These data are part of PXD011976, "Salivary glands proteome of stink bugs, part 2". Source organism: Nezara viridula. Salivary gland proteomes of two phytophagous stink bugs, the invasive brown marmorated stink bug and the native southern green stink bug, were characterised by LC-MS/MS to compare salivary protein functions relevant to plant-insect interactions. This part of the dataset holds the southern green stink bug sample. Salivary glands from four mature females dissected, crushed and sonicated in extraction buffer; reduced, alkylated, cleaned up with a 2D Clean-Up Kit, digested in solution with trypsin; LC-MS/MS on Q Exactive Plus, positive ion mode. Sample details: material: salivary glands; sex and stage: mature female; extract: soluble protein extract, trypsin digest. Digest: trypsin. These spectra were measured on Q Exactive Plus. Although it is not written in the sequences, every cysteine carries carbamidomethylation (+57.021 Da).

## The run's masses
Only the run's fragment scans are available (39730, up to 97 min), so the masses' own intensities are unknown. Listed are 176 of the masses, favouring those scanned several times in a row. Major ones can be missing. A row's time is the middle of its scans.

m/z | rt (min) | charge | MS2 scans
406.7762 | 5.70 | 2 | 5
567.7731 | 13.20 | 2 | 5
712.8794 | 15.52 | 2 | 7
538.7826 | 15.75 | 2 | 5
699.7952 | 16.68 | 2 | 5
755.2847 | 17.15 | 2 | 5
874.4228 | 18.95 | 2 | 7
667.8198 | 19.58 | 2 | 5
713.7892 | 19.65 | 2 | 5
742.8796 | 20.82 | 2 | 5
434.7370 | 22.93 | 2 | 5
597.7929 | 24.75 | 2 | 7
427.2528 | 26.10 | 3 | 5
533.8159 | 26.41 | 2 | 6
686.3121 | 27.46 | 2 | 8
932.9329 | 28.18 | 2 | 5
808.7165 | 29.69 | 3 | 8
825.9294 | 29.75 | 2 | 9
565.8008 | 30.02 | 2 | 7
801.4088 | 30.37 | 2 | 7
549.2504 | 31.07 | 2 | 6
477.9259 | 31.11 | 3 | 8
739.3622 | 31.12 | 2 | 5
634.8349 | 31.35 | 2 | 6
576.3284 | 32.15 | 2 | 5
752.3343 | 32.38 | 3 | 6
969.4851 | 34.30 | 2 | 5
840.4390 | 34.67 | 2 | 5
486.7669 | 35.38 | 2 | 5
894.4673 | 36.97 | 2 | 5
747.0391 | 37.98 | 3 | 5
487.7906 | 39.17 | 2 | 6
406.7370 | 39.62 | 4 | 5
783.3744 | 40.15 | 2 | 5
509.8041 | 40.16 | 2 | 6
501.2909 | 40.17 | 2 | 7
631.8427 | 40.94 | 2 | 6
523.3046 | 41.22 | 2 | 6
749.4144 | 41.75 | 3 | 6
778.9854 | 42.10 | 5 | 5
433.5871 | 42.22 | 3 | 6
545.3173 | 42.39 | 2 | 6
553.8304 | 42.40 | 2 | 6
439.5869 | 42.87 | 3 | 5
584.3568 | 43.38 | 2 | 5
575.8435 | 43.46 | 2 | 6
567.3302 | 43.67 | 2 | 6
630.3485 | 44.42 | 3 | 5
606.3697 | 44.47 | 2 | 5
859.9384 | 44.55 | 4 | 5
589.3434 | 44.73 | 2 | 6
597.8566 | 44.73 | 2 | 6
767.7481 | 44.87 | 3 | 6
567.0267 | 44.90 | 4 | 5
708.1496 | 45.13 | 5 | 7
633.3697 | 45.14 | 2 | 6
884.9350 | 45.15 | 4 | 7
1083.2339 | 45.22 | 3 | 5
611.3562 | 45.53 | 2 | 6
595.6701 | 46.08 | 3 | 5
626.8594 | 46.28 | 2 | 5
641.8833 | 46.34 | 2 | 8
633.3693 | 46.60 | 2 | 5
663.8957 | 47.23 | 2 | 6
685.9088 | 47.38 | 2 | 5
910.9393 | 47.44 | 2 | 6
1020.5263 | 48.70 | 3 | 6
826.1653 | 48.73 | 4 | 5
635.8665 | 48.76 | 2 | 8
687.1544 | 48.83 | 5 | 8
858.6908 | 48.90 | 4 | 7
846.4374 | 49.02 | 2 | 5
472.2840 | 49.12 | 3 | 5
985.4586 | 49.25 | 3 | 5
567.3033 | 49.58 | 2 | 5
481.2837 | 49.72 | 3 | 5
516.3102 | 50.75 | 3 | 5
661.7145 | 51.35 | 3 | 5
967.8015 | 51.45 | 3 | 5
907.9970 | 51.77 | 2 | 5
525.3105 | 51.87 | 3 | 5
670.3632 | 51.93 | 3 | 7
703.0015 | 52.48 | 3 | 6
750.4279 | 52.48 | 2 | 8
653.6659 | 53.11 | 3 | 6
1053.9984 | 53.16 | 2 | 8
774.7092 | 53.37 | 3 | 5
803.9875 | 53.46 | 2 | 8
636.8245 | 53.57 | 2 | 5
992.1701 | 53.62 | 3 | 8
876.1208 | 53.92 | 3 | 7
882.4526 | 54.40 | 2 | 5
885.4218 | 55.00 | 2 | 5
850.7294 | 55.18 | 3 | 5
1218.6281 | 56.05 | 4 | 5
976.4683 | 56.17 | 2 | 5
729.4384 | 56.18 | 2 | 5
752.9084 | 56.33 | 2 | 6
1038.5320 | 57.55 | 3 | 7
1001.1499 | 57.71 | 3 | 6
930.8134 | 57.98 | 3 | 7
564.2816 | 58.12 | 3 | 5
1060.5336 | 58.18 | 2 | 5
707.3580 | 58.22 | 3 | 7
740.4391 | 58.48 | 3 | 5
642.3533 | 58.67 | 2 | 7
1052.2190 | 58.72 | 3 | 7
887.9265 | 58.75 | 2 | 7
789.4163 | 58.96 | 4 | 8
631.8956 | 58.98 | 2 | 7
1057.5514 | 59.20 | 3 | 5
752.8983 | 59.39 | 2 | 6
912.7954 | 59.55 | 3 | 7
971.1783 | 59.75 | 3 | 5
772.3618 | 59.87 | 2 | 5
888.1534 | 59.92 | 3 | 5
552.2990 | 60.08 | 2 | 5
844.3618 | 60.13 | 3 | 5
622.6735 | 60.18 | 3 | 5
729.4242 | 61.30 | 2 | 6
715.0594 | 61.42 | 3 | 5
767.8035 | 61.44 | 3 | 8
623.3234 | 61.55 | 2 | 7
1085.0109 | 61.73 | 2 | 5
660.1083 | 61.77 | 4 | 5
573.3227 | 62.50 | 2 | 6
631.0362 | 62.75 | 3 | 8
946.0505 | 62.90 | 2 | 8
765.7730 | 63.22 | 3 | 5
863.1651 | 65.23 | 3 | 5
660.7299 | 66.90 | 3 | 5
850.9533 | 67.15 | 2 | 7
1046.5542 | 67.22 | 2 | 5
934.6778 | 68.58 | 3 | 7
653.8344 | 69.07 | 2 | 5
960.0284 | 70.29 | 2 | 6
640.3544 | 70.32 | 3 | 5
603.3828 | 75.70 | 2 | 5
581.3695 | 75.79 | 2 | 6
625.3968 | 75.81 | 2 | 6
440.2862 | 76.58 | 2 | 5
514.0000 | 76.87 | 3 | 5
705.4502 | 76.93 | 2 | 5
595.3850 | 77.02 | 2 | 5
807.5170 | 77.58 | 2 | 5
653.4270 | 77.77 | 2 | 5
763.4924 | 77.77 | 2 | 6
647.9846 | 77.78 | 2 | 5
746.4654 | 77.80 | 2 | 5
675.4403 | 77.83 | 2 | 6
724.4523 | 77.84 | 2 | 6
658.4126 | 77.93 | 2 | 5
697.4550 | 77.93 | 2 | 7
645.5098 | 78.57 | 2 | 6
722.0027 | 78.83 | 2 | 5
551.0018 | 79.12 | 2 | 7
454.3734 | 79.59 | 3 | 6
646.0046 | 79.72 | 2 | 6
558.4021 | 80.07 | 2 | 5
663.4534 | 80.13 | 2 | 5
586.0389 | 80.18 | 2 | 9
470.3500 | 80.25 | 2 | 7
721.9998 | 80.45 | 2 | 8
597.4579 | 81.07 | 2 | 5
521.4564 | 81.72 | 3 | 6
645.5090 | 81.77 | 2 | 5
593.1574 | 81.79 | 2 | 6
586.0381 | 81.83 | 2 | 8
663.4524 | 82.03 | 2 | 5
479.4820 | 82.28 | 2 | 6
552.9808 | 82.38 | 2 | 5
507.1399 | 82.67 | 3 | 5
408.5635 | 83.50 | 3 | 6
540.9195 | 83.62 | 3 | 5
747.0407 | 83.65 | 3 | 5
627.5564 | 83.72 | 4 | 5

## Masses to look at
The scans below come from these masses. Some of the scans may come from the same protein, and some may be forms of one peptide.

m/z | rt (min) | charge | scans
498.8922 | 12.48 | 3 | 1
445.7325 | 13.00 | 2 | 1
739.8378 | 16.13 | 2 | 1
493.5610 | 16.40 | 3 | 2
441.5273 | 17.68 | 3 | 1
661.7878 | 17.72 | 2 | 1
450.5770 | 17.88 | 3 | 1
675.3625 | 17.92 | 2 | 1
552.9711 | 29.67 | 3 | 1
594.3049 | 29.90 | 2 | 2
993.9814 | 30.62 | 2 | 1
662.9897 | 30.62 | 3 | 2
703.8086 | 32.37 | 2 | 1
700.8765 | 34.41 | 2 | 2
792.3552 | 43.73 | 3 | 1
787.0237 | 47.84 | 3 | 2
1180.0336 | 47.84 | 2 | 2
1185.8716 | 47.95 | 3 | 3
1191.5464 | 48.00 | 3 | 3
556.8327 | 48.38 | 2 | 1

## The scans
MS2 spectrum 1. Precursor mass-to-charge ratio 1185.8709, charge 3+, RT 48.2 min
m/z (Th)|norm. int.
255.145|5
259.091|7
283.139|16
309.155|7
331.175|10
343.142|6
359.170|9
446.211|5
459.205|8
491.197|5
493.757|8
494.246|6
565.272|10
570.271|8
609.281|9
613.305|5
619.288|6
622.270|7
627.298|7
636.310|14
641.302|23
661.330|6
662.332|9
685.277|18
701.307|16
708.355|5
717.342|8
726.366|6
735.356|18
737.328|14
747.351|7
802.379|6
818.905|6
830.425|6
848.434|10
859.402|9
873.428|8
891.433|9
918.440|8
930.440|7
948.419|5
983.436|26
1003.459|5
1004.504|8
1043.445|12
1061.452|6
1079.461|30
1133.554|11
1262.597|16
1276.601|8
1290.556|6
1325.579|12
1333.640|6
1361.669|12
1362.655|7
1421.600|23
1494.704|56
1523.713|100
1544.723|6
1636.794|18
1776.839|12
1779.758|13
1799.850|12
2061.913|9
Putative peptide: LYQSGGMPGGMPGGMPGGFPGGAPPNAGGAAGPTIEEVD
Probability: 90%
Protein: Heat shock 70 kDa protein cognate 4 (NEZAVI_LOCUS9088, A0A9P0HCW1)
Fragment assignments:
ion	m/z
internal PNA	283.139
internal PPN	309.155
internal GGMP	343.142
internal PGGF	359.170
y4	491.197
internal PTIEE	570.271
b7	737.328
y7	802.379
y8	859.402
y9	930.440
b10	948.419
b11-H2O	1061.452
b11	1079.461
b14	1290.556
b15	1421.600
y16	1494.704
y20	1776.839
b19	1779.758

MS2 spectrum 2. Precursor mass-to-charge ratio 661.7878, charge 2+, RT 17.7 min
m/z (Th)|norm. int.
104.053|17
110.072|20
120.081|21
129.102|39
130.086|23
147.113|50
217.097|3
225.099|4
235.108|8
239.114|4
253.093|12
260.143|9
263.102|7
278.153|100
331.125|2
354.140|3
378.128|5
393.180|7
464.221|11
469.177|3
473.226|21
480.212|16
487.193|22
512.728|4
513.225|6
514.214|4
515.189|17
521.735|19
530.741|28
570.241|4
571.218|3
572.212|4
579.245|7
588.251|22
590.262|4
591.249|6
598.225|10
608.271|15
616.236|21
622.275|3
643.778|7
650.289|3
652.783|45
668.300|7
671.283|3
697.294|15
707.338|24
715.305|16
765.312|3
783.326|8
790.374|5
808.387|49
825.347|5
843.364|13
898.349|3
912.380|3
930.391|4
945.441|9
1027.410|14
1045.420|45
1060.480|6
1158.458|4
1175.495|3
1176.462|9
Putative peptide: FDDHTVQSDMK
Probability: 99%
Protein: Heat shock 70 kDa protein cognate 4 (NEZAVI_LOCUS9088, A0A9P0HCW1)
Fragment assignments:
ion	m/z
imm(M)	104.053
imm(H)	110.072
imm(F)	120.081
y1-H2O	129.102
y1-NH3	130.086
y1	147.113
internal DH-CO	225.099
a2	235.108
internal HT	239.114
internal DH	253.093
y2-H2O	260.143
b2	263.102
y2	278.153
internal QSD	331.125
internal DHT	354.140
b3	378.128
y3	393.180
y8-H2O(2+)	464.221
y8(2+)	473.226
y4	480.212
a4	487.193
b9-H2O(2+)	514.214
b4	515.189
y9-H2O(2+)	521.735
y9(2+)	530.741
y10-H2O(2+)	579.245
y10(2+)	588.251
y5-H2O	590.262
y5-NH3	591.249
b5-H2O	598.225
y5	608.271
b5	616.236
precursor-H2O(2+)	652.783
b6-H2O	697.294
y6	707.338
b6	715.305
y7-H2O	790.374
y7	808.387
b7-H2O	825.347
b7	843.364
b8-H2O	912.380
b8	930.391
y8	945.441
b9-H2O	1027.410
b9	1045.420
y9	1060.480
b10-H2O	1158.458
y10	1175.495
b10	1176.462

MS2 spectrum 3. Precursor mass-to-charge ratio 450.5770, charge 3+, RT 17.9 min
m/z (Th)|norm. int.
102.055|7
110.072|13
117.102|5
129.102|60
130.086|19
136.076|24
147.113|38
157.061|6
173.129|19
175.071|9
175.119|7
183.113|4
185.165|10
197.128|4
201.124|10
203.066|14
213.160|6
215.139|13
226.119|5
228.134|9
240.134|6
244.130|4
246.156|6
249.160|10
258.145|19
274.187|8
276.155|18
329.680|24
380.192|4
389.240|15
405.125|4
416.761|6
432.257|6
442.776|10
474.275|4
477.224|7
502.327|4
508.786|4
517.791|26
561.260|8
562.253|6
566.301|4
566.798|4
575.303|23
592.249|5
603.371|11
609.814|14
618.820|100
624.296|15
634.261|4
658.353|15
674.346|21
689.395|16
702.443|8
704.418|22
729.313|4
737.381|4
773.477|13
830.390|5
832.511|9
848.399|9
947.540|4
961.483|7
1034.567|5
Putative peptide: ISDSDKTTILEK
Probability: 99%
Protein: Heat shock 70 kDa protein cognate 4 (NEZAVI_LOCUS9088, A0A9P0HCW1)
Fragment assignments:
ion	m/z
imm(E)	102.055
y1-H2O	129.102
y1-NH3	130.086
y1	147.113
a2	173.129
internal SD-CO	175.071
b2-H2O	183.113
internal TI-H2O	197.128
b2	201.124
internal SD	203.066
internal TI	215.139
internal DK	244.130
y2-H2O	258.145
y2	276.155
y3	389.240
internal SDSD	405.125
y7(2+)	416.761
y8(2+)	474.275
y4	502.327
y9-H2O(2+)	508.786
y9(2+)	517.791
y10-H2O(2+)	566.301
y10-H2O(2+) iso1	566.798
y10(2+)	575.303
y5	603.371
y11-H2O(2+)	609.814
y11(2+)	618.820
y6	704.418
b8-H2O	830.390
y7	832.511
b8	848.399
y8	947.540
b9	961.483
y9	1034.567

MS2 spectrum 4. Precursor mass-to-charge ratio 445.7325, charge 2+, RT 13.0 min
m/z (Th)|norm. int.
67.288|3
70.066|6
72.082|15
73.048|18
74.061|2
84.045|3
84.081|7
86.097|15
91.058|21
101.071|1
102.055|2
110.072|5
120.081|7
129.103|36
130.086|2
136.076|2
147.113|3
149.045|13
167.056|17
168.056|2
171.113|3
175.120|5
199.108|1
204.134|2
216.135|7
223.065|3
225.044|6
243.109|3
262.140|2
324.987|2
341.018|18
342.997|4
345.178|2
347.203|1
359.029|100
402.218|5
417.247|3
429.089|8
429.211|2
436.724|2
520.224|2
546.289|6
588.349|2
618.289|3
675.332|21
Putative peptide: SKEEIER
Probability: 98%
Protein: Heat shock 70 kDa protein cognate 4 (NEZAVI_LOCUS9088, A0A9P0HCW1)
Fragment assignments:
ion	m/z
imm(E-H2O)	84.045
imm(K-NH3)	84.081
imm(L/I)	86.097
imm(E)	102.055
y1	175.120
b2-NH3	199.108
b2	216.135
b3	345.178
y6(2+)	402.218
y3	417.247
precursor-H2O(2+)	436.724
y4	546.289
y5	675.332

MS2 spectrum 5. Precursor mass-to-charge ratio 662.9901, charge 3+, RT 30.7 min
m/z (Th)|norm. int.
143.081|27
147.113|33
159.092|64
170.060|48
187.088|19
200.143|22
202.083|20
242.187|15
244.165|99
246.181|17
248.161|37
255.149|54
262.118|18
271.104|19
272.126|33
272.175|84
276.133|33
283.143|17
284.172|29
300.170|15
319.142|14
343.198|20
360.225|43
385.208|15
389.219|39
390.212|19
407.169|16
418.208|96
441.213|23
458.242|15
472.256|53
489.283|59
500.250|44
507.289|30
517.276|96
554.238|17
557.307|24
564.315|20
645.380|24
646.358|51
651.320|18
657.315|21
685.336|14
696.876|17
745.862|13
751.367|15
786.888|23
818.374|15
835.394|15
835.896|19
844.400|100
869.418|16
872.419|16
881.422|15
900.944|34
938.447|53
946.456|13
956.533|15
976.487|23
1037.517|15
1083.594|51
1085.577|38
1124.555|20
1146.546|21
Putative peptide: WLDANQLAEKEEFEHK
Probability: 99%
Protein: Heat shock 70 kDa protein cognate 4 (NEZAVI_LOCUS9088, A0A9P0HCW1)
Fragment assignments:
ion	m/z
y1	147.113
imm(W)	159.092
a2	272.175
y2	284.172
b2	300.170
precursor-NH3(3+)	657.315
y11-H2O(2+)	685.336
y12(2+)	751.367
y13(2+)	786.888
y6	818.374
y14-H2O(2+)	835.394
y14-H2O(2+) iso1	835.896
y14(2+)	844.400
y15(2+)	900.944
y7	946.456
y9	1146.546

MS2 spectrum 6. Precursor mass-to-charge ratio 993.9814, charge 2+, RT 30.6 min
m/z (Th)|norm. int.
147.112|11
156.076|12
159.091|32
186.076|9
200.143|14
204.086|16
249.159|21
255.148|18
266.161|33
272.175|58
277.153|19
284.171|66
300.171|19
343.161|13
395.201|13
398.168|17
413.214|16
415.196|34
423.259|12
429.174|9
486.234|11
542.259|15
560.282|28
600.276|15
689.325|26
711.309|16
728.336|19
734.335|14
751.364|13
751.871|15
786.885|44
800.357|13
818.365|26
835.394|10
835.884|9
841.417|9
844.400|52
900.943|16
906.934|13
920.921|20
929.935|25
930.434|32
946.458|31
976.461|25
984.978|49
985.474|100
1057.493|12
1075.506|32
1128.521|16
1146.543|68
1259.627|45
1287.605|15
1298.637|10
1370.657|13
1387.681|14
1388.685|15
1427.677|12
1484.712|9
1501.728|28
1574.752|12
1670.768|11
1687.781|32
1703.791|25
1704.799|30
Same neutral mass as scan 5, at another charge and at about the same time. The peaks in common include scan 5's y2, y6, y7, y9, y12(2+), y13(2+), y14(2+) and y15(2+).
Putative peptide: WLDANQLAEKEEFEHK
Probability: 99%
Protein: Heat shock 70 kDa protein cognate 4 (NEZAVI_LOCUS9088, A0A9P0HCW1)
Fragment assignments:
ion	m/z
y1	147.112
imm(W)	159.091
y2-H2O	266.161
a2	272.175
y2	284.171
b2	300.171
y3-H2O	395.201
y3	413.214
b3	415.196
internal DANQ	429.174
b4	486.234
y4	560.282
b5	600.276
y5	689.325
b6-NH3	711.309
b6	728.336
y12(2+)	751.364
y12(2+) iso1	751.871
y13(2+)	786.885
y6-H2O	800.357
y6	818.365
y14-H2O(2+)	835.394
y14-NH3(2+)	835.884
b7	841.417
y14(2+)	844.400
y15(2+)	900.943
b15(2+)	920.921
y7	946.458
precursor-H2O(2+)	984.978
precursor-NH3(2+)	985.474
y8-H2O	1057.493
y8	1075.506
y9-H2O	1128.521
y9	1146.543
y10	1259.627
b11	1298.637
y11-NH3	1370.657
y11	1387.681
y11 iso1	1388.685
b12	1427.677
y12-NH3	1484.712
y12	1501.728
b13	1574.752
y14-NH3	1670.768
y14	1687.781
b14	1703.791
b14 iso1	1704.799

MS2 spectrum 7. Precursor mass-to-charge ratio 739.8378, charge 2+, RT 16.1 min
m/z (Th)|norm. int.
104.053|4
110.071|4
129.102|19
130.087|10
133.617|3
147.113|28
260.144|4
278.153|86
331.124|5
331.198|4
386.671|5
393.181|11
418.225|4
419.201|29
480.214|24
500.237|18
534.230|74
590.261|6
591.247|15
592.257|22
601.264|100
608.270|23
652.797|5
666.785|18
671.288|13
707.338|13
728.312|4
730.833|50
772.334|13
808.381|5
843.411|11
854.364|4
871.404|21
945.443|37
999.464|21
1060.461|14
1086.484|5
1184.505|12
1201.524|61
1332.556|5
Relative to scan 2, the neutral mass is about 156.10 Da heavier. Recurring here: scan 2's y2, y3, y4, y5, y6, y7, y8 and y9. Moved by the same mass: that scan's b2 to 419.201 (b3 here), b3 to 534.230 (b4 here), b4 to 671.288 (b5 here), b5 to 772.334 (b6 here), b6 to 871.404 (b7 here).
Putative peptide: RFDDHTVQSDMK
Probability: 99%
Protein: Heat shock 70 kDa protein cognate 4 (NEZAVI_LOCUS9088, A0A9P0HCW1)
Fragment assignments:
ion	m/z
imm(M)	104.053
imm(H)	110.071
y1-H2O	129.102
y1-NH3	130.087
y1	147.113
y2-H2O	260.144
y2	278.153
internal QSD	331.124
b6(2+)	386.671
y3	393.181
b3	419.201
y4	480.214
b8(2+)	500.237
b4	534.230
y5-H2O	590.261
y5-NH3	591.247
b10-H2O(2+)	592.257
b10(2+)	601.264
y5	608.270
b11(2+)	666.785
b5	671.288
y6	707.338
precursor-H2O(2+)	730.833
b6	772.334
y7	808.381
a7	843.411
b7	871.404
y8	945.443
b8	999.464
y9	1060.461
b9	1086.484
b10-NH3	1184.505
b10	1201.524
b11	1332.556

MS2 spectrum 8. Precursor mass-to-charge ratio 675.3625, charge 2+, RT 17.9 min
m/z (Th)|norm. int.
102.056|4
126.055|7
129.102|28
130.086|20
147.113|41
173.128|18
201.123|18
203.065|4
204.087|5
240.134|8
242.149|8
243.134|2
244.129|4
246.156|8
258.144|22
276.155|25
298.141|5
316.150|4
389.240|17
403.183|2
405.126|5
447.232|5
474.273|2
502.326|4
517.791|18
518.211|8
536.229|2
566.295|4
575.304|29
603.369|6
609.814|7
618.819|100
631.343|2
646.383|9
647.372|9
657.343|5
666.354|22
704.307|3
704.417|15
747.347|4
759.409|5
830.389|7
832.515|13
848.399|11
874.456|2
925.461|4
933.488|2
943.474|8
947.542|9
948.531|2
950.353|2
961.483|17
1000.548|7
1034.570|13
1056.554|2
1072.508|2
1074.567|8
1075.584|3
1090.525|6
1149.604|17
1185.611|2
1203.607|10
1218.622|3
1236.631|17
Same neutral mass as scan 3, in a different charge state and at about the same time. The peaks in common include that scan's y6, y7, y8, y8(2+), y9, y9(2+), y10(2+) and y11(2+).
Putative peptide: ISDSDKTTILEK
Probability: 99%
Protein: Heat shock 70 kDa protein cognate 4 (NEZAVI_LOCUS9088, A0A9P0HCW1)
Fragment assignments:
ion	m/z
imm(E)	102.056
y1-H2O	129.102
y1-NH3	130.086
y1	147.113
a2	173.128
b2	201.123
internal SD	203.065
internal LE	243.134
internal DK	244.129
y2-H2O	258.144
y2	276.155
b3-H2O	298.141
b3	316.150
y3	389.240
b4	403.183
internal SDSD	405.126
y8(2+)	474.273
y4	502.326
y9(2+)	517.791
b5	518.211
y10-H2O(2+)	566.295
y10(2+)	575.304
y5	603.369
y11-H2O(2+)	609.814
y11(2+)	618.819
precursor-H2O(2+)	666.354
y6	704.417
b7	747.347
b8-H2O	830.389
y7	832.515
b8	848.399
a9	933.488
b9-H2O	943.474
y8	947.542
b9	961.483
y9	1034.570
b10-H2O	1056.554
b10	1074.567
y10	1149.604
b11-H2O	1185.611
b11	1203.607
y11-H2O	1218.622
y11	1236.631

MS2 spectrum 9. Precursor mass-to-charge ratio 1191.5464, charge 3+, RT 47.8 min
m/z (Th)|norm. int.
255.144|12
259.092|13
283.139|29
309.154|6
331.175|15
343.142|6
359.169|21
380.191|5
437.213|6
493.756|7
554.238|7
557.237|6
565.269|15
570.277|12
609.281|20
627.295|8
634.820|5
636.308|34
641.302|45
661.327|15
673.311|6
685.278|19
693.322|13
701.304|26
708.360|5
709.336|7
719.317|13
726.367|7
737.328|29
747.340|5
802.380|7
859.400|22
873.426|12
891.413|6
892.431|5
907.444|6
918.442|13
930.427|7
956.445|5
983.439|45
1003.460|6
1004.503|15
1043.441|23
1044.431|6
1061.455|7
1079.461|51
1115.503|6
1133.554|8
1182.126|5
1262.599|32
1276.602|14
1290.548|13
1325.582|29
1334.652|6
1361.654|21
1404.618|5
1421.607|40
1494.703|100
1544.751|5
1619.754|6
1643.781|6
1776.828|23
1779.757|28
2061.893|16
Putative peptide: LYQSGGMPGGMPGGMPGGFP(ox)GGAPPNAGGAAGPTIEEVD isolated at M+1
Probability: 55%
Also possible: LYQSGGMPGGMPGGMP(ox)GGFPGGAPPNAGGAAGPTIEEVD isolated at M+1, probability 25%
Protein: Heat shock 70 kDa protein cognate 4 (NEZAVI_LOCUS9088, A0A9P0HCW1)
Fragment assignments for the first candidate:
ion	m/z
internal PNA	283.139
internal PPN	309.154
internal GGMP	343.142
internal PGGF	359.169
internal APPN	380.191
internal PPNAG	437.213
internal PTIEE	570.277
a7	709.336
b7-H2O	719.317
b7	737.328
y7	802.380
y8	859.400
b9	891.413
y9	930.427
b11-H2O	1061.455
b11	1079.461
y12	1115.503
b14	1290.548
b15	1421.607
y16	1494.703
b19	1779.757

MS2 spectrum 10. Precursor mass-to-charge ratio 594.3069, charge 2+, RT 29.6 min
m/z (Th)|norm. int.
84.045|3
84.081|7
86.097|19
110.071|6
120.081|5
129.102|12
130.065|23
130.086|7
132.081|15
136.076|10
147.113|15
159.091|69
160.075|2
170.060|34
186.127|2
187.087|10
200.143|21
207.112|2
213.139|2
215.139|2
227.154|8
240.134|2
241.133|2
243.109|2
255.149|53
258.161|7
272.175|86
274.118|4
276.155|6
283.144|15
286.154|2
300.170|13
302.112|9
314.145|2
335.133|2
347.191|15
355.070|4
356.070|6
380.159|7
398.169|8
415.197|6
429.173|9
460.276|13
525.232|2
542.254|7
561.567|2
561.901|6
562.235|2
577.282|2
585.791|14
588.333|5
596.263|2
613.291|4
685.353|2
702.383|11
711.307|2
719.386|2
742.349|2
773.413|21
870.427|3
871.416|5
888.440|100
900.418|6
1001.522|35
Relative to scan 6, this peptide measures about 799.35 Da lighter. Shared peaks include that scan's b2, b3 and y1. Moved by the same mass: scan 6's y8 to 276.155 (y2 here), y9 to 347.191 (y3 here), y10 to 460.276 (y4 here), y11 to 588.333 (y5 here), y12 to 702.383 (y6 here).
Putative peptide: WLDANQLAEK
Probability: 99%
Protein: Heat shock 70 kDa protein cognate 4 (NEZAVI_LOCUS9088, A0A9P0HCW1)
Fragment assignments:
ion	m/z
imm(E-H2O)	84.045
imm(K-NH3)	84.081
imm(L/I)	86.097
y1-H2O	129.102
y1-NH3	130.086
y1	147.113
imm(W)	159.091
internal NQ	243.109
a2	272.175
y2	276.155
y5-NH3(2+)	286.154
b2	300.170
internal ANQ	314.145
y3	347.191
b3	415.197
internal DANQ	429.173
y4	460.276
precursor-NH3(2+)	585.791
y5	588.333
y6-NH3	685.353
y6	702.383
b6-NH3	711.307
y7	773.413
y8-H2O	870.427
y8-NH3	871.416
y8	888.440
y9	1001.522

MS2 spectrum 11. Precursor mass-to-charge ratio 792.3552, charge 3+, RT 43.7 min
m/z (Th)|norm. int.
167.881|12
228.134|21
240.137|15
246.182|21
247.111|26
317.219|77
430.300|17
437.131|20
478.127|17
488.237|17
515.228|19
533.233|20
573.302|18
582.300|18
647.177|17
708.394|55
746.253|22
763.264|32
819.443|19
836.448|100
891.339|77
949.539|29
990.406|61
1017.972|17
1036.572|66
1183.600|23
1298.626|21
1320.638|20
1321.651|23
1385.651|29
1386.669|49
Putative peptide: WSCDDVQVSDM(ox)SLQDYIAVK
Probability: 99%
Protein: Small ribosomal subunit protein uS7 domain-containing protein (NEZAVI_LOCUS1881, A0A9P0E1M4)
Fragment assignments:
ion	m/z
internal VQ	228.134
y2	246.182
y3	317.219
y4	430.300
internal SDM(ox)S	437.131
internal SCDD	478.127
y6	708.394
b6	763.264
y7	836.448
b7	891.339
y8	949.539
b8	990.406
y9	1036.572
y10	1183.600
y11	1298.626
y12	1385.651

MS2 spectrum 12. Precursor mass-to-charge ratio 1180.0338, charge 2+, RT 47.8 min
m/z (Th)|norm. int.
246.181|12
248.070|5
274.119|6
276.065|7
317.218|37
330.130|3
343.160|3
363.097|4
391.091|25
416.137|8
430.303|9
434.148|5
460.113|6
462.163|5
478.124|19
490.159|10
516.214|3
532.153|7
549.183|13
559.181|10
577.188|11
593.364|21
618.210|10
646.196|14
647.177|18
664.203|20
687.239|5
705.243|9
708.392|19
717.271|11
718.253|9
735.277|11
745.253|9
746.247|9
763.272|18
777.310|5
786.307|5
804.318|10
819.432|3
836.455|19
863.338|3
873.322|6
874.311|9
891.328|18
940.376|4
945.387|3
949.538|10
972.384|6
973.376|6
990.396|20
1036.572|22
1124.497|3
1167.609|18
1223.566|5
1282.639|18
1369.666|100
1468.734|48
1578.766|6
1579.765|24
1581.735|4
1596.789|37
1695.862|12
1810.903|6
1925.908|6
Against scan 11, the neutral mass is about 15.99 Da lighter. Recurring here: that scan's b8, y2, y3, y4, y6, y7, y8 and y9. Moved by the same mass: that scan's y10 to 1167.609, y11 to 1282.639, y12 to 1369.666.
Putative peptide: WSCDDVQVSDMSLQDYIAVK
Probability: 99%
Protein: Small ribosomal subunit protein uS7 domain-containing protein (NEZAVI_LOCUS1881, A0A9P0E1M4)
Fragment assignments:
ion	m/z
y2	246.181
internal SC	248.070
b2	274.119
internal CD	276.065
y3	317.218
internal DDV	330.130
internal DVQ	343.160
internal SCD	363.097
internal CDD	391.091
b3-H2O	416.137
y4	430.303
b3	434.148
internal SCDD	478.124
internal CDDV	490.159
b4	549.183
y5	593.364
b5-H2O	646.196
b5	664.203
y6	708.392
a6	735.277
b6-H2O	745.253
b6	763.272
y7-NH3	819.432
y7	836.455
a7	863.338
b7-H2O	873.322
b7-NH3	874.311
b7	891.328
y8	949.538
b8-H2O	972.384
b8-NH3	973.376
b8	990.396
y9	1036.572
y10	1167.609
y11	1282.639
y12	1369.666
y13	1468.734
y14-H2O	1578.766
y14-NH3	1579.765
y14	1596.789
y15	1695.862
y16	1810.903
y17	1925.908

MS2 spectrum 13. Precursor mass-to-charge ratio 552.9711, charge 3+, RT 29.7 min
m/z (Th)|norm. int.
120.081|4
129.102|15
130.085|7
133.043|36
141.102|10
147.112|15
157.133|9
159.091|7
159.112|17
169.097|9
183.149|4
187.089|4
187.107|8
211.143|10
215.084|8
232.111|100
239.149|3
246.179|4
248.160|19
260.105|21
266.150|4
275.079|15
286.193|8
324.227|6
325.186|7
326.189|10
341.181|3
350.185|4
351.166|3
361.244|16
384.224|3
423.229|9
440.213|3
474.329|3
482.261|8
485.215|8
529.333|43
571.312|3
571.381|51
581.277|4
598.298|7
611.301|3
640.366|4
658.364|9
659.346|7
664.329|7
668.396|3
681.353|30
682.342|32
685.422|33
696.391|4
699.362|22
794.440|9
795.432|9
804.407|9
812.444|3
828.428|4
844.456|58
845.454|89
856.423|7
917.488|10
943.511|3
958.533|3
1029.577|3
Putative peptide: QKELEAICNPIITK
Probability: 99%
Protein: Heat shock 70 kDa protein cognate 4 (NEZAVI_LOCUS9088, A0A9P0HCW1)
Fragment assignments:
ion	m/z
b2-H2O(2+)	120.081
y1-H2O	129.102
y1-NH3	130.085
imm(C(cam))	133.043
y1	147.112
internal PI-CO	183.149
internal PI	211.143
b2-H2O	239.149
y2	248.160
internal CN	275.079
y5(2+)	286.193
internal PII	324.227
internal NPI	325.186
b6-H2O(2+)	341.181
b6(2+)	350.185
y3	361.244
y7(2+)	423.229
y4	474.329
b4-NH3	482.261
internal ICNP	485.215
y5	571.381
b5-NH3	611.301
y6-NH3	668.396
b6-H2O	681.353
b6-NH3	682.342
y6	685.422
b6	699.362
b7-H2O	794.440
b7-NH3	795.432
b7	812.444
y7-NH3	828.428
y7	845.454
y8	958.533
y9	1029.577

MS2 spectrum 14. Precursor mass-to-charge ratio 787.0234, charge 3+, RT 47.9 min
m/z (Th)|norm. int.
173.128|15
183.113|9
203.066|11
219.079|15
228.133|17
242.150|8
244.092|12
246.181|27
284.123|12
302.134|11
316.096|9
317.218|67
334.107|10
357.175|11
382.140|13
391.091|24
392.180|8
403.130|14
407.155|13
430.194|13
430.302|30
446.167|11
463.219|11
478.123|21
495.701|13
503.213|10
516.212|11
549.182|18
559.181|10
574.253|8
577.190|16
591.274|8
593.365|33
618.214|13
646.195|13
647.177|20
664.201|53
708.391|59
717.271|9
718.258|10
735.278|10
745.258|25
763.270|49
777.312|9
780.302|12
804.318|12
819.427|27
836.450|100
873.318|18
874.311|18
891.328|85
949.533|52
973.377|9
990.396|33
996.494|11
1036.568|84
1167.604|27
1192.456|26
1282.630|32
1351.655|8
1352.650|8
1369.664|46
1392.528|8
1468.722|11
The same neutral mass as scan 12, in a different charge state and at about the same time. Shared peaks include that scan's y6, y7, y8, y9, y10, y11, y12 and y13.
Putative peptide: WSCDDVQVSDMSLQDYIAVK
Probability: 99%
Protein: Small ribosomal subunit protein uS7 domain-containing protein (NEZAVI_LOCUS1881, A0A9P0E1M4)
Fragment assignments:
ion	m/z
internal SD	203.066
internal MS	219.079
internal VQ	228.133
internal LQ	242.150
internal QD	244.092
y2	246.181
internal VSD-H2O	284.123
internal VSD	302.134
internal SDM-H2O	316.096
y3	317.218
internal SDM	334.107
internal LQD	357.175
internal CDD	391.091
internal DYI	392.180
internal QDY	407.155
internal QVSD	430.194
y4	430.302
internal DYIA	463.219
internal SCDD	478.123
y5	593.365
b5-H2O	646.195
b5	664.201
y6	708.391
a6	735.278
b6-H2O	745.258
b6	763.270
y7-NH3	819.427
y7	836.450
b7-H2O	873.318
b7	891.328
y8	949.533
b8-NH3	973.377
b8	990.396
y9	1036.568
y10	1167.604
b10	1192.456
y11	1282.630
y12-H2O	1351.655
y12-NH3	1352.650
y12	1369.664
b12-H2O	1392.528
y13	1468.722

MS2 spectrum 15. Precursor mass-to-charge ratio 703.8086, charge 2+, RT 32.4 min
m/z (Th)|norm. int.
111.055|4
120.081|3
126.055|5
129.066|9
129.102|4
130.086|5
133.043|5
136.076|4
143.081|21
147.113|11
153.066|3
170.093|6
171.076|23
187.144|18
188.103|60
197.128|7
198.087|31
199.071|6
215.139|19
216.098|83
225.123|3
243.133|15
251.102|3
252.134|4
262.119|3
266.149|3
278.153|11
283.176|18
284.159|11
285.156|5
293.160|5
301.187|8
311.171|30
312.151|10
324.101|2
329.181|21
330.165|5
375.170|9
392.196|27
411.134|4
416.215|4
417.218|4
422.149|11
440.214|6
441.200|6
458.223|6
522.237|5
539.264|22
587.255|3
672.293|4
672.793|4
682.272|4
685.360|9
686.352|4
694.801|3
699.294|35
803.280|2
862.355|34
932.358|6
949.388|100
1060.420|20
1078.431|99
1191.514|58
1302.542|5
Putative peptide: NTLESYCFNMK
Probability: 99%
Protein: Heat shock 70 kDa protein cognate 4 (NEZAVI_LOCUS9088, A0A9P0HCW1)
Fragment assignments:
ion	m/z
imm(F)	120.081
y1-H2O	129.102
y1-NH3	130.086
imm(C(cam))	133.043
imm(Y)	136.076
y1	147.113
internal TL-CO	187.144
a2	188.103
internal TL-H2O	197.128
b2-H2O	198.087
b2-NH3	199.071
internal TL	215.139
b2	216.098
internal LE-H2O	225.123
internal LE	243.133
internal SY	251.102
internal FN	262.119
y2	278.153
a3	301.187
b3-H2O	311.171
b3-NH3	312.151
internal YC	324.101
b3	329.181
internal LES	330.165
y3-NH3	375.170
y3	392.196
internal SYC	411.134
internal CFN	422.149
b4-H2O	440.214
b4-NH3	441.200
b4	458.223
y4-NH3	522.237
y4	539.264
y9-H2O(2+)	587.255
y5-NH3	682.272
precursor-H2O(2+)	694.801
y5	699.294
y6	862.355
y7-NH3	932.358
y7	949.388
y8-H2O	1060.420
y8	1078.431
y9	1191.514

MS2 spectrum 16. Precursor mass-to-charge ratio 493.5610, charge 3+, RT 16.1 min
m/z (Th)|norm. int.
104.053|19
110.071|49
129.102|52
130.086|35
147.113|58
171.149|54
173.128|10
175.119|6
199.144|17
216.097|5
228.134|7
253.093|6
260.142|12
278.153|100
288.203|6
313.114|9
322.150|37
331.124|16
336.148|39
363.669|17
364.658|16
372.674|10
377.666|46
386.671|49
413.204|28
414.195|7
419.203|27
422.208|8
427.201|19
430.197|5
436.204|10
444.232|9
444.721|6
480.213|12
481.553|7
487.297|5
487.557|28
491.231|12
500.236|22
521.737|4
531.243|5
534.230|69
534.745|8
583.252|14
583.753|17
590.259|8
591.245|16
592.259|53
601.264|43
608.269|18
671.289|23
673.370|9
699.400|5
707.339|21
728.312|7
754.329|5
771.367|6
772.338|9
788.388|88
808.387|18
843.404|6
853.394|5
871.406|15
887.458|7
The same neutral mass as scan 7, in a different charge state and at about the same time. Shared peaks include that scan's b8(2+), b10(2+), y1, y2, y4, y5, y6 and y7.
Putative peptide: RFDDHTVQSDMK
Probability: 99%
Protein: Heat shock 70 kDa protein cognate 4 (NEZAVI_LOCUS9088, A0A9P0HCW1)
Fragment assignments:
ion	m/z
imm(M)	104.053
imm(H)	110.071
y1-H2O	129.102
y1-NH3	130.086
y1	147.113
internal QS	216.097
internal VQ	228.134
internal DH	253.093
y2-H2O	260.142
y2	278.153
internal QSD-H2O	313.114
internal QSD	331.124
b5(2+)	336.148
b6-H2O(2+)	377.666
b6(2+)	386.671
b3	419.203
b7-H2O(2+)	427.201
b7(2+)	436.204
y4	480.213
precursor-H2O(3+)	487.557
b8-H2O(2+)	491.231
b8(2+)	500.236
y9-H2O(2+)	521.737
b4	534.230
b9-H2O(2+)	534.745
y5-H2O	590.259
y5-NH3	591.245
b10-H2O(2+)	592.259
b10(2+)	601.264
y5	608.269
b5	671.289
y6	707.339
b6-H2O	754.329
b6	772.338
y7	808.387
a7	843.404
b7-H2O	853.394
b7	871.406

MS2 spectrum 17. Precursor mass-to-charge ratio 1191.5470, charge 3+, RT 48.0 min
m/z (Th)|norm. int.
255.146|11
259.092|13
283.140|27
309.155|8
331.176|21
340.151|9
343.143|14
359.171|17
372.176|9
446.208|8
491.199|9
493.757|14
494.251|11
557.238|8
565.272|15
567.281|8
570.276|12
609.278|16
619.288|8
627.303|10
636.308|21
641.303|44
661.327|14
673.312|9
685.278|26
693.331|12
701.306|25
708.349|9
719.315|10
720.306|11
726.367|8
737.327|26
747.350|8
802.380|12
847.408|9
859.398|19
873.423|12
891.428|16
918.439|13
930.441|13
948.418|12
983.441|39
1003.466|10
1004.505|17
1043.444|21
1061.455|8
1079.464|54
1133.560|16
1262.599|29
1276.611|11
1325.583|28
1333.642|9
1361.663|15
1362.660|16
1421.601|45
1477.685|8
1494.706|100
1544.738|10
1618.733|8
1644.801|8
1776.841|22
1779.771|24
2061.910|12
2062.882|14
Putative peptide: LYQSGGMPGGMPGGMPGGFP(ox)GGAPPNAGGAAGPTIEEVD isolated at M+1
Probability: 45%
Also possible: LYQSGGMPGGMPGGMP(ox)GGFPGGAPPNAGGAAGPTIEEVD isolated at M+1, probability 40%
Protein: Heat shock 70 kDa protein cognate 4 (NEZAVI_LOCUS9088, A0A9P0HCW1)
Fragment assignments for the first candidate:
ion	m/z
internal PNA	283.140
internal PPN	309.155
internal GGMP	343.143
internal PGGF	359.171
internal IEE	372.176
y4	491.199
internal PTIEE	570.276
b7-H2O	719.315
b7-NH3	720.306
b7	737.327
y7	802.380
y8	859.398
y9	930.441
b10	948.418
b11-H2O	1061.455
b11	1079.464
b15	1421.601
y16-NH3	1477.685
y16	1494.706
b19	1779.771

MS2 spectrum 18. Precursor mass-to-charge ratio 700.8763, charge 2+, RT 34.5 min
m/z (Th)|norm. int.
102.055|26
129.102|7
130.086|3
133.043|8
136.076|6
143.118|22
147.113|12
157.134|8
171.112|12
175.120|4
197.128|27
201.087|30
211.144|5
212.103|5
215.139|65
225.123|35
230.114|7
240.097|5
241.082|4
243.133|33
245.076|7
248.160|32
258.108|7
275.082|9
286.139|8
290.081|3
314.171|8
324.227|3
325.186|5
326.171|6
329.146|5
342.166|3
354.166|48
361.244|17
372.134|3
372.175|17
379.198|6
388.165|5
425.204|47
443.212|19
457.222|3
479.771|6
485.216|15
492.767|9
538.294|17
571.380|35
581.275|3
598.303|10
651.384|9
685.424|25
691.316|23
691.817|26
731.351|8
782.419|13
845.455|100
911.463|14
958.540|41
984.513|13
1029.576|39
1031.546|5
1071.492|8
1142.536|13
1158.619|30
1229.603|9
Against scan 13, the neutral mass is about 256.15 Da lighter. The peaks in common include scan 13's y1, y2, y3, y5, y6, y7, y8 and y9. Moved by the same mass: scan 13's b6 to 443.212 (b4 here).
Putative peptide: ELEAICNPIITK
Probability: 99%
Protein: Heat shock 70 kDa protein cognate 4 (NEZAVI_LOCUS9088, A0A9P0HCW1)
Fragment assignments:
ion	m/z
a1	102.055
y1-H2O	129.102
y1-NH3	130.086
imm(C(cam))	133.043
y1	147.113
internal EA	201.087
internal PI	211.144
internal NP	212.103
a2	215.139
b2-H2O	225.123
b2	243.133
y2	248.160
internal CN	275.082
internal LEA	314.171
internal PII	324.227
internal NPI	325.186
b3-H2O	354.166
y3	361.244
internal CNP	372.134
b3	372.175
internal ICN	388.165
b4-H2O	425.204
b4	443.212
y8(2+)	479.771
internal ICNP	485.216
y5	571.380
y6	685.424
y7	845.455
y8	958.540
y9	1029.576
y10	1158.619

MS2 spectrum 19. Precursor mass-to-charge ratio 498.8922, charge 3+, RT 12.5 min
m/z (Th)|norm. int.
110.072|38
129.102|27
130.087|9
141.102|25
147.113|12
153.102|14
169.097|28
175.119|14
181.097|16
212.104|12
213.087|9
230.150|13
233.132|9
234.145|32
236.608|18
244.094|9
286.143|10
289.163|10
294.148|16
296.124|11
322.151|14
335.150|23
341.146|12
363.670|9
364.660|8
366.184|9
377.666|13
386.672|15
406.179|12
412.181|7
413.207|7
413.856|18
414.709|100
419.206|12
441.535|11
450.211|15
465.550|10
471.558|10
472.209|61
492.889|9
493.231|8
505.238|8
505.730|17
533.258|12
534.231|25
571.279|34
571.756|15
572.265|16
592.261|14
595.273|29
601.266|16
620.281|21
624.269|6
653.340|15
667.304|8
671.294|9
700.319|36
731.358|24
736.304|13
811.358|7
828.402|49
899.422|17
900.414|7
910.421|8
Relative to scan 16, the neutral mass is about 15.99 Da heavier. The peaks in common include that scan's b3, b4, b5, b6(2+), b10(2+) and y1. Shifted by that mass: scan 16's y2 to 294.148, y5 to 624.269.
Putative peptide: RFDDHTVQSDM(ox)K
Probability: 99%
Protein: Heat shock 70 kDa protein cognate 4 (NEZAVI_LOCUS9088, A0A9P0HCW1)
Fragment assignments:
ion	m/z
imm(H)	110.072
y1-H2O	129.102
y1-NH3	130.087
y1	147.113
y2-CH4SO	230.150
y2	294.148
b6-H2O(2+)	377.666
b6(2+)	386.672
b3	419.206
precursor-H2O(3+)	492.889
b4	534.231
b10-H2O(2+)	592.261
b10(2+)	601.266
y5	624.269
b5	671.294

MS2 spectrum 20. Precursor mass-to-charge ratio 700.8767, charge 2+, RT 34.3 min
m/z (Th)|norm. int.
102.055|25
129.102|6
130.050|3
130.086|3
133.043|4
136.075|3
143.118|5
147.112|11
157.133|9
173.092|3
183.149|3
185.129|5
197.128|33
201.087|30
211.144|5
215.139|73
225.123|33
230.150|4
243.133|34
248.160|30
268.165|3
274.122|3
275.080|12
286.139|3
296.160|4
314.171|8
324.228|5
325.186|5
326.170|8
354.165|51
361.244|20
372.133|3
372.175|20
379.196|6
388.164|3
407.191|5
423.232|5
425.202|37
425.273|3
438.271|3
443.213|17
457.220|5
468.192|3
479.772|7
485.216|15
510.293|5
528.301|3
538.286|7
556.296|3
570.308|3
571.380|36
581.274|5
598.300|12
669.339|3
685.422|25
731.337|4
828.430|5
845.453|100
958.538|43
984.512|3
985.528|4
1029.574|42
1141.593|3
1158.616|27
Same precursor as scan 18 and at about the same time. The peaks in common include scan 18's y3, y5, y6, y7, y8, y8(2+), y9 and y10.
Putative peptide: ELEAICNPIITK
Probability: 99%
Protein: Heat shock 70 kDa protein cognate 4 (NEZAVI_LOCUS9088, A0A9P0HCW1)
Fragment assignments:
ion	m/z
a1	102.055
y1-H2O	129.102
y1-NH3	130.086
imm(C(cam))	133.043
y1	147.112
internal AI-CO	157.133
internal EA-CO	173.092
internal PI-CO	183.149
internal AI	185.129
internal EA	201.087
internal PI	211.144
a2	215.139
b2-H2O	225.123
y2-H2O	230.150
b2	243.133
y2	248.160
internal IC	274.122
internal CN	275.080
internal LEA-H2O	296.160
internal LEA	314.171
internal PII	324.228
internal NPI	325.186
b3-H2O	354.165
y3	361.244
internal CNP	372.133
b3	372.175
internal ICN	388.164
y7(2+)	423.232
b4-H2O	425.202
internal PIIT	425.273
internal NPII	438.271
b4	443.213
y8(2+)	479.772
internal ICNP	485.216
a5	528.301
b5-H2O	538.286
b5	556.296
y5	571.380
y6	685.422
y7-NH3	828.430
y7	845.453
y8	958.538
y9	1029.574
y10-NH3	1141.593
y10	1158.616

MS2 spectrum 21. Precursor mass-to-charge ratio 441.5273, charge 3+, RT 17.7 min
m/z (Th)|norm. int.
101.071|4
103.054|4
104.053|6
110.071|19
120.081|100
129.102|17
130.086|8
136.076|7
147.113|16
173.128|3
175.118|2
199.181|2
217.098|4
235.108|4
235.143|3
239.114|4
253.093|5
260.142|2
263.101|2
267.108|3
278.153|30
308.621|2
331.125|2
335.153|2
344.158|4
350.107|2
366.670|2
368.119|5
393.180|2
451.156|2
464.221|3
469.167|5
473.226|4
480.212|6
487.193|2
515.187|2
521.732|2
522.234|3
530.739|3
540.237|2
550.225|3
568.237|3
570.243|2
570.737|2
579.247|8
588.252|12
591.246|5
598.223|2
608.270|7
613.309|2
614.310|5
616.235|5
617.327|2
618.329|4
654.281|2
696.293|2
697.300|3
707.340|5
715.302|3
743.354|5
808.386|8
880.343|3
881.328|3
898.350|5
Same neutral mass as scan 2, in a different charge state and at about the same time. The peaks in common include that scan's y3, y4, y5, y6, y7, y8(2+), y9(2+) and y10(2+).
Putative peptide: FDDHTVQSDMK
Probability: 99%
Protein: Heat shock 70 kDa protein cognate 4 (NEZAVI_LOCUS9088, A0A9P0HCW1)
Fragment assignments:
ion	m/z
imm(Q)	101.071
imm(M)	104.053
imm(H)	110.071
imm(F)	120.081
y1-H2O	129.102
y1-NH3	130.086
y1	147.113
a2	235.108
internal HT	239.114
internal DH	253.093
y2-H2O	260.142
b2	263.101
y2	278.153
b5(2+)	308.621
internal QSD	331.125
internal DDH	368.119
y3	393.180
y8-H2O(2+)	464.221
internal DDHT	469.167
y8(2+)	473.226
y4	480.212
a4	487.193
b4	515.187
y9-H2O(2+)	521.732
y9(2+)	530.739
y10-H2O(2+)	579.247
y10(2+)	588.252
y5-NH3	591.246
b5-H2O	598.223
y5	608.270
b5	616.235
b6-H2O	697.300
y6	707.340
b6	715.302
y7	808.386

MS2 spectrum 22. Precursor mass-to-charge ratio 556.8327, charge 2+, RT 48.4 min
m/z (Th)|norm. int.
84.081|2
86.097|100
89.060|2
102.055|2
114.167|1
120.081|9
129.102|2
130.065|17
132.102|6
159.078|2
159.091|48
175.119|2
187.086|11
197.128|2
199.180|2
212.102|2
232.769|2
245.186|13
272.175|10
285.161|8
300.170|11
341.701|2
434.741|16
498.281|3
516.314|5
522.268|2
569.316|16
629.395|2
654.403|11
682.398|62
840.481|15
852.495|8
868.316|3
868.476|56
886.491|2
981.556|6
Putative peptide: RVNQAIWLL
Probability: 98%
Protein: Small ribosomal subunit protein uS7 domain-containing protein (NEZAVI_LOCUS1881, A0A9P0E1M4)
Fragment assignments:
ion	m/z
imm(L/I)	86.097
y1	132.102
imm(W)	159.091
y2	245.186
internal IW-CO	272.175
b5(2+)	285.161
internal IW	300.170
b6(2+)	341.701
b7(2+)	434.741
b4	498.281
b5	569.316
a6	654.403
b6	682.398
a7	840.481
b7	868.476
b8	981.556

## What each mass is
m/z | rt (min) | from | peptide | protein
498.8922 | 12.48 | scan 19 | RFDDHTVQSDM(ox)K | Heat shock 70 kDa protein cognate 4 (A0A9P0HCW1)
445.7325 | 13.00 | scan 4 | SKEEIER | Heat shock 70 kDa protein cognate 4 (A0A9P0HCW1)
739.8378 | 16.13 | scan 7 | RFDDHTVQSDMK | Heat shock 70 kDa protein cognate 4 (A0A9P0HCW1)
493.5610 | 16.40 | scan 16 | RFDDHTVQSDMK | Heat shock 70 kDa protein cognate 4 (A0A9P0HCW1)
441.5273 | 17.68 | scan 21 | FDDHTVQSDMK | Heat shock 70 kDa protein cognate 4 (A0A9P0HCW1)
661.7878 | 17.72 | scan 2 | FDDHTVQSDMK | Heat shock 70 kDa protein cognate 4 (A0A9P0HCW1)
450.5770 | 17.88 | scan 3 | ISDSDKTTILEK | Heat shock 70 kDa protein cognate 4 (A0A9P0HCW1)
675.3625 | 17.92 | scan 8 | ISDSDKTTILEK | Heat shock 70 kDa protein cognate 4 (A0A9P0HCW1)
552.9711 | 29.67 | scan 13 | QKELEAICNPIITK | Heat shock 70 kDa protein cognate 4 (A0A9P0HCW1)
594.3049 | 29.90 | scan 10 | WLDANQLAEK | Heat shock 70 kDa protein cognate 4 (A0A9P0HCW1)
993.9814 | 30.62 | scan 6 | WLDANQLAEKEEFEHK | Heat shock 70 kDa protein cognate 4 (A0A9P0HCW1)
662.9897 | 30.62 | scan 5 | WLDANQLAEKEEFEHK | Heat shock 70 kDa protein cognate 4 (A0A9P0HCW1)
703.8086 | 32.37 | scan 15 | NTLESYCFNMK | Heat shock 70 kDa protein cognate 4 (A0A9P0HCW1)
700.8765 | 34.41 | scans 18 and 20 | ELEAICNPIITK | Heat shock 70 kDa protein cognate 4 (A0A9P0HCW1)
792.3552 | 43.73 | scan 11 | WSCDDVQVSDM(ox)SLQDYIAVK | Small ribosomal subunit protein uS7 domain-containing protein (A0A9P0E1M4)
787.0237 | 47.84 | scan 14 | WSCDDVQVSDMSLQDYIAVK | Small ribosomal subunit protein uS7 domain-containing protein (A0A9P0E1M4)
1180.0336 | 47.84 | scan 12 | WSCDDVQVSDMSLQDYIAVK | Small ribosomal subunit protein uS7 domain-containing protein (A0A9P0E1M4)
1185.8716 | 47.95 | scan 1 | LYQSGGMPGGMPGGMPGGFPGGAPPNAGGAAGPTIEEVD | Heat shock 70 kDa protein cognate 4 (A0A9P0HCW1)
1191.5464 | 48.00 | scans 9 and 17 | LYQSGGMPGGMPGGMPGGFP(ox)GGAPPNAGGAAGPTIEEVD isolated at M+1 (site uncertain) | Heat shock 70 kDa protein cognate 4 (A0A9P0HCW1)
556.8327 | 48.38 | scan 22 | RVNQAIWLL | Small ribosomal subunit protein uS7 domain-containing protein (A0A9P0E1M4)

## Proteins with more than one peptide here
- Scans 1, 2, 3, 4, 5, 6, 7, 8, 9, 10, 13, 15, 16, 17, 18, 19, 20 and 21: 10 peptides of Heat shock 70 kDa protein cognate 4 (NEZAVI_LOCUS9088, A0A9P0HCW1). These scans cover residues 77-88, 513-519, 542-552, 564-575 and 582-650 of its 650 residues.
- Scans 11, 12, 14 and 22: 2 peptides of Small ribosomal subunit protein uS7 domain-containing protein (NEZAVI_LOCUS1881, A0A9P0E1M4). These scans cover residues 39-58 and 163-171 of its 221 residues.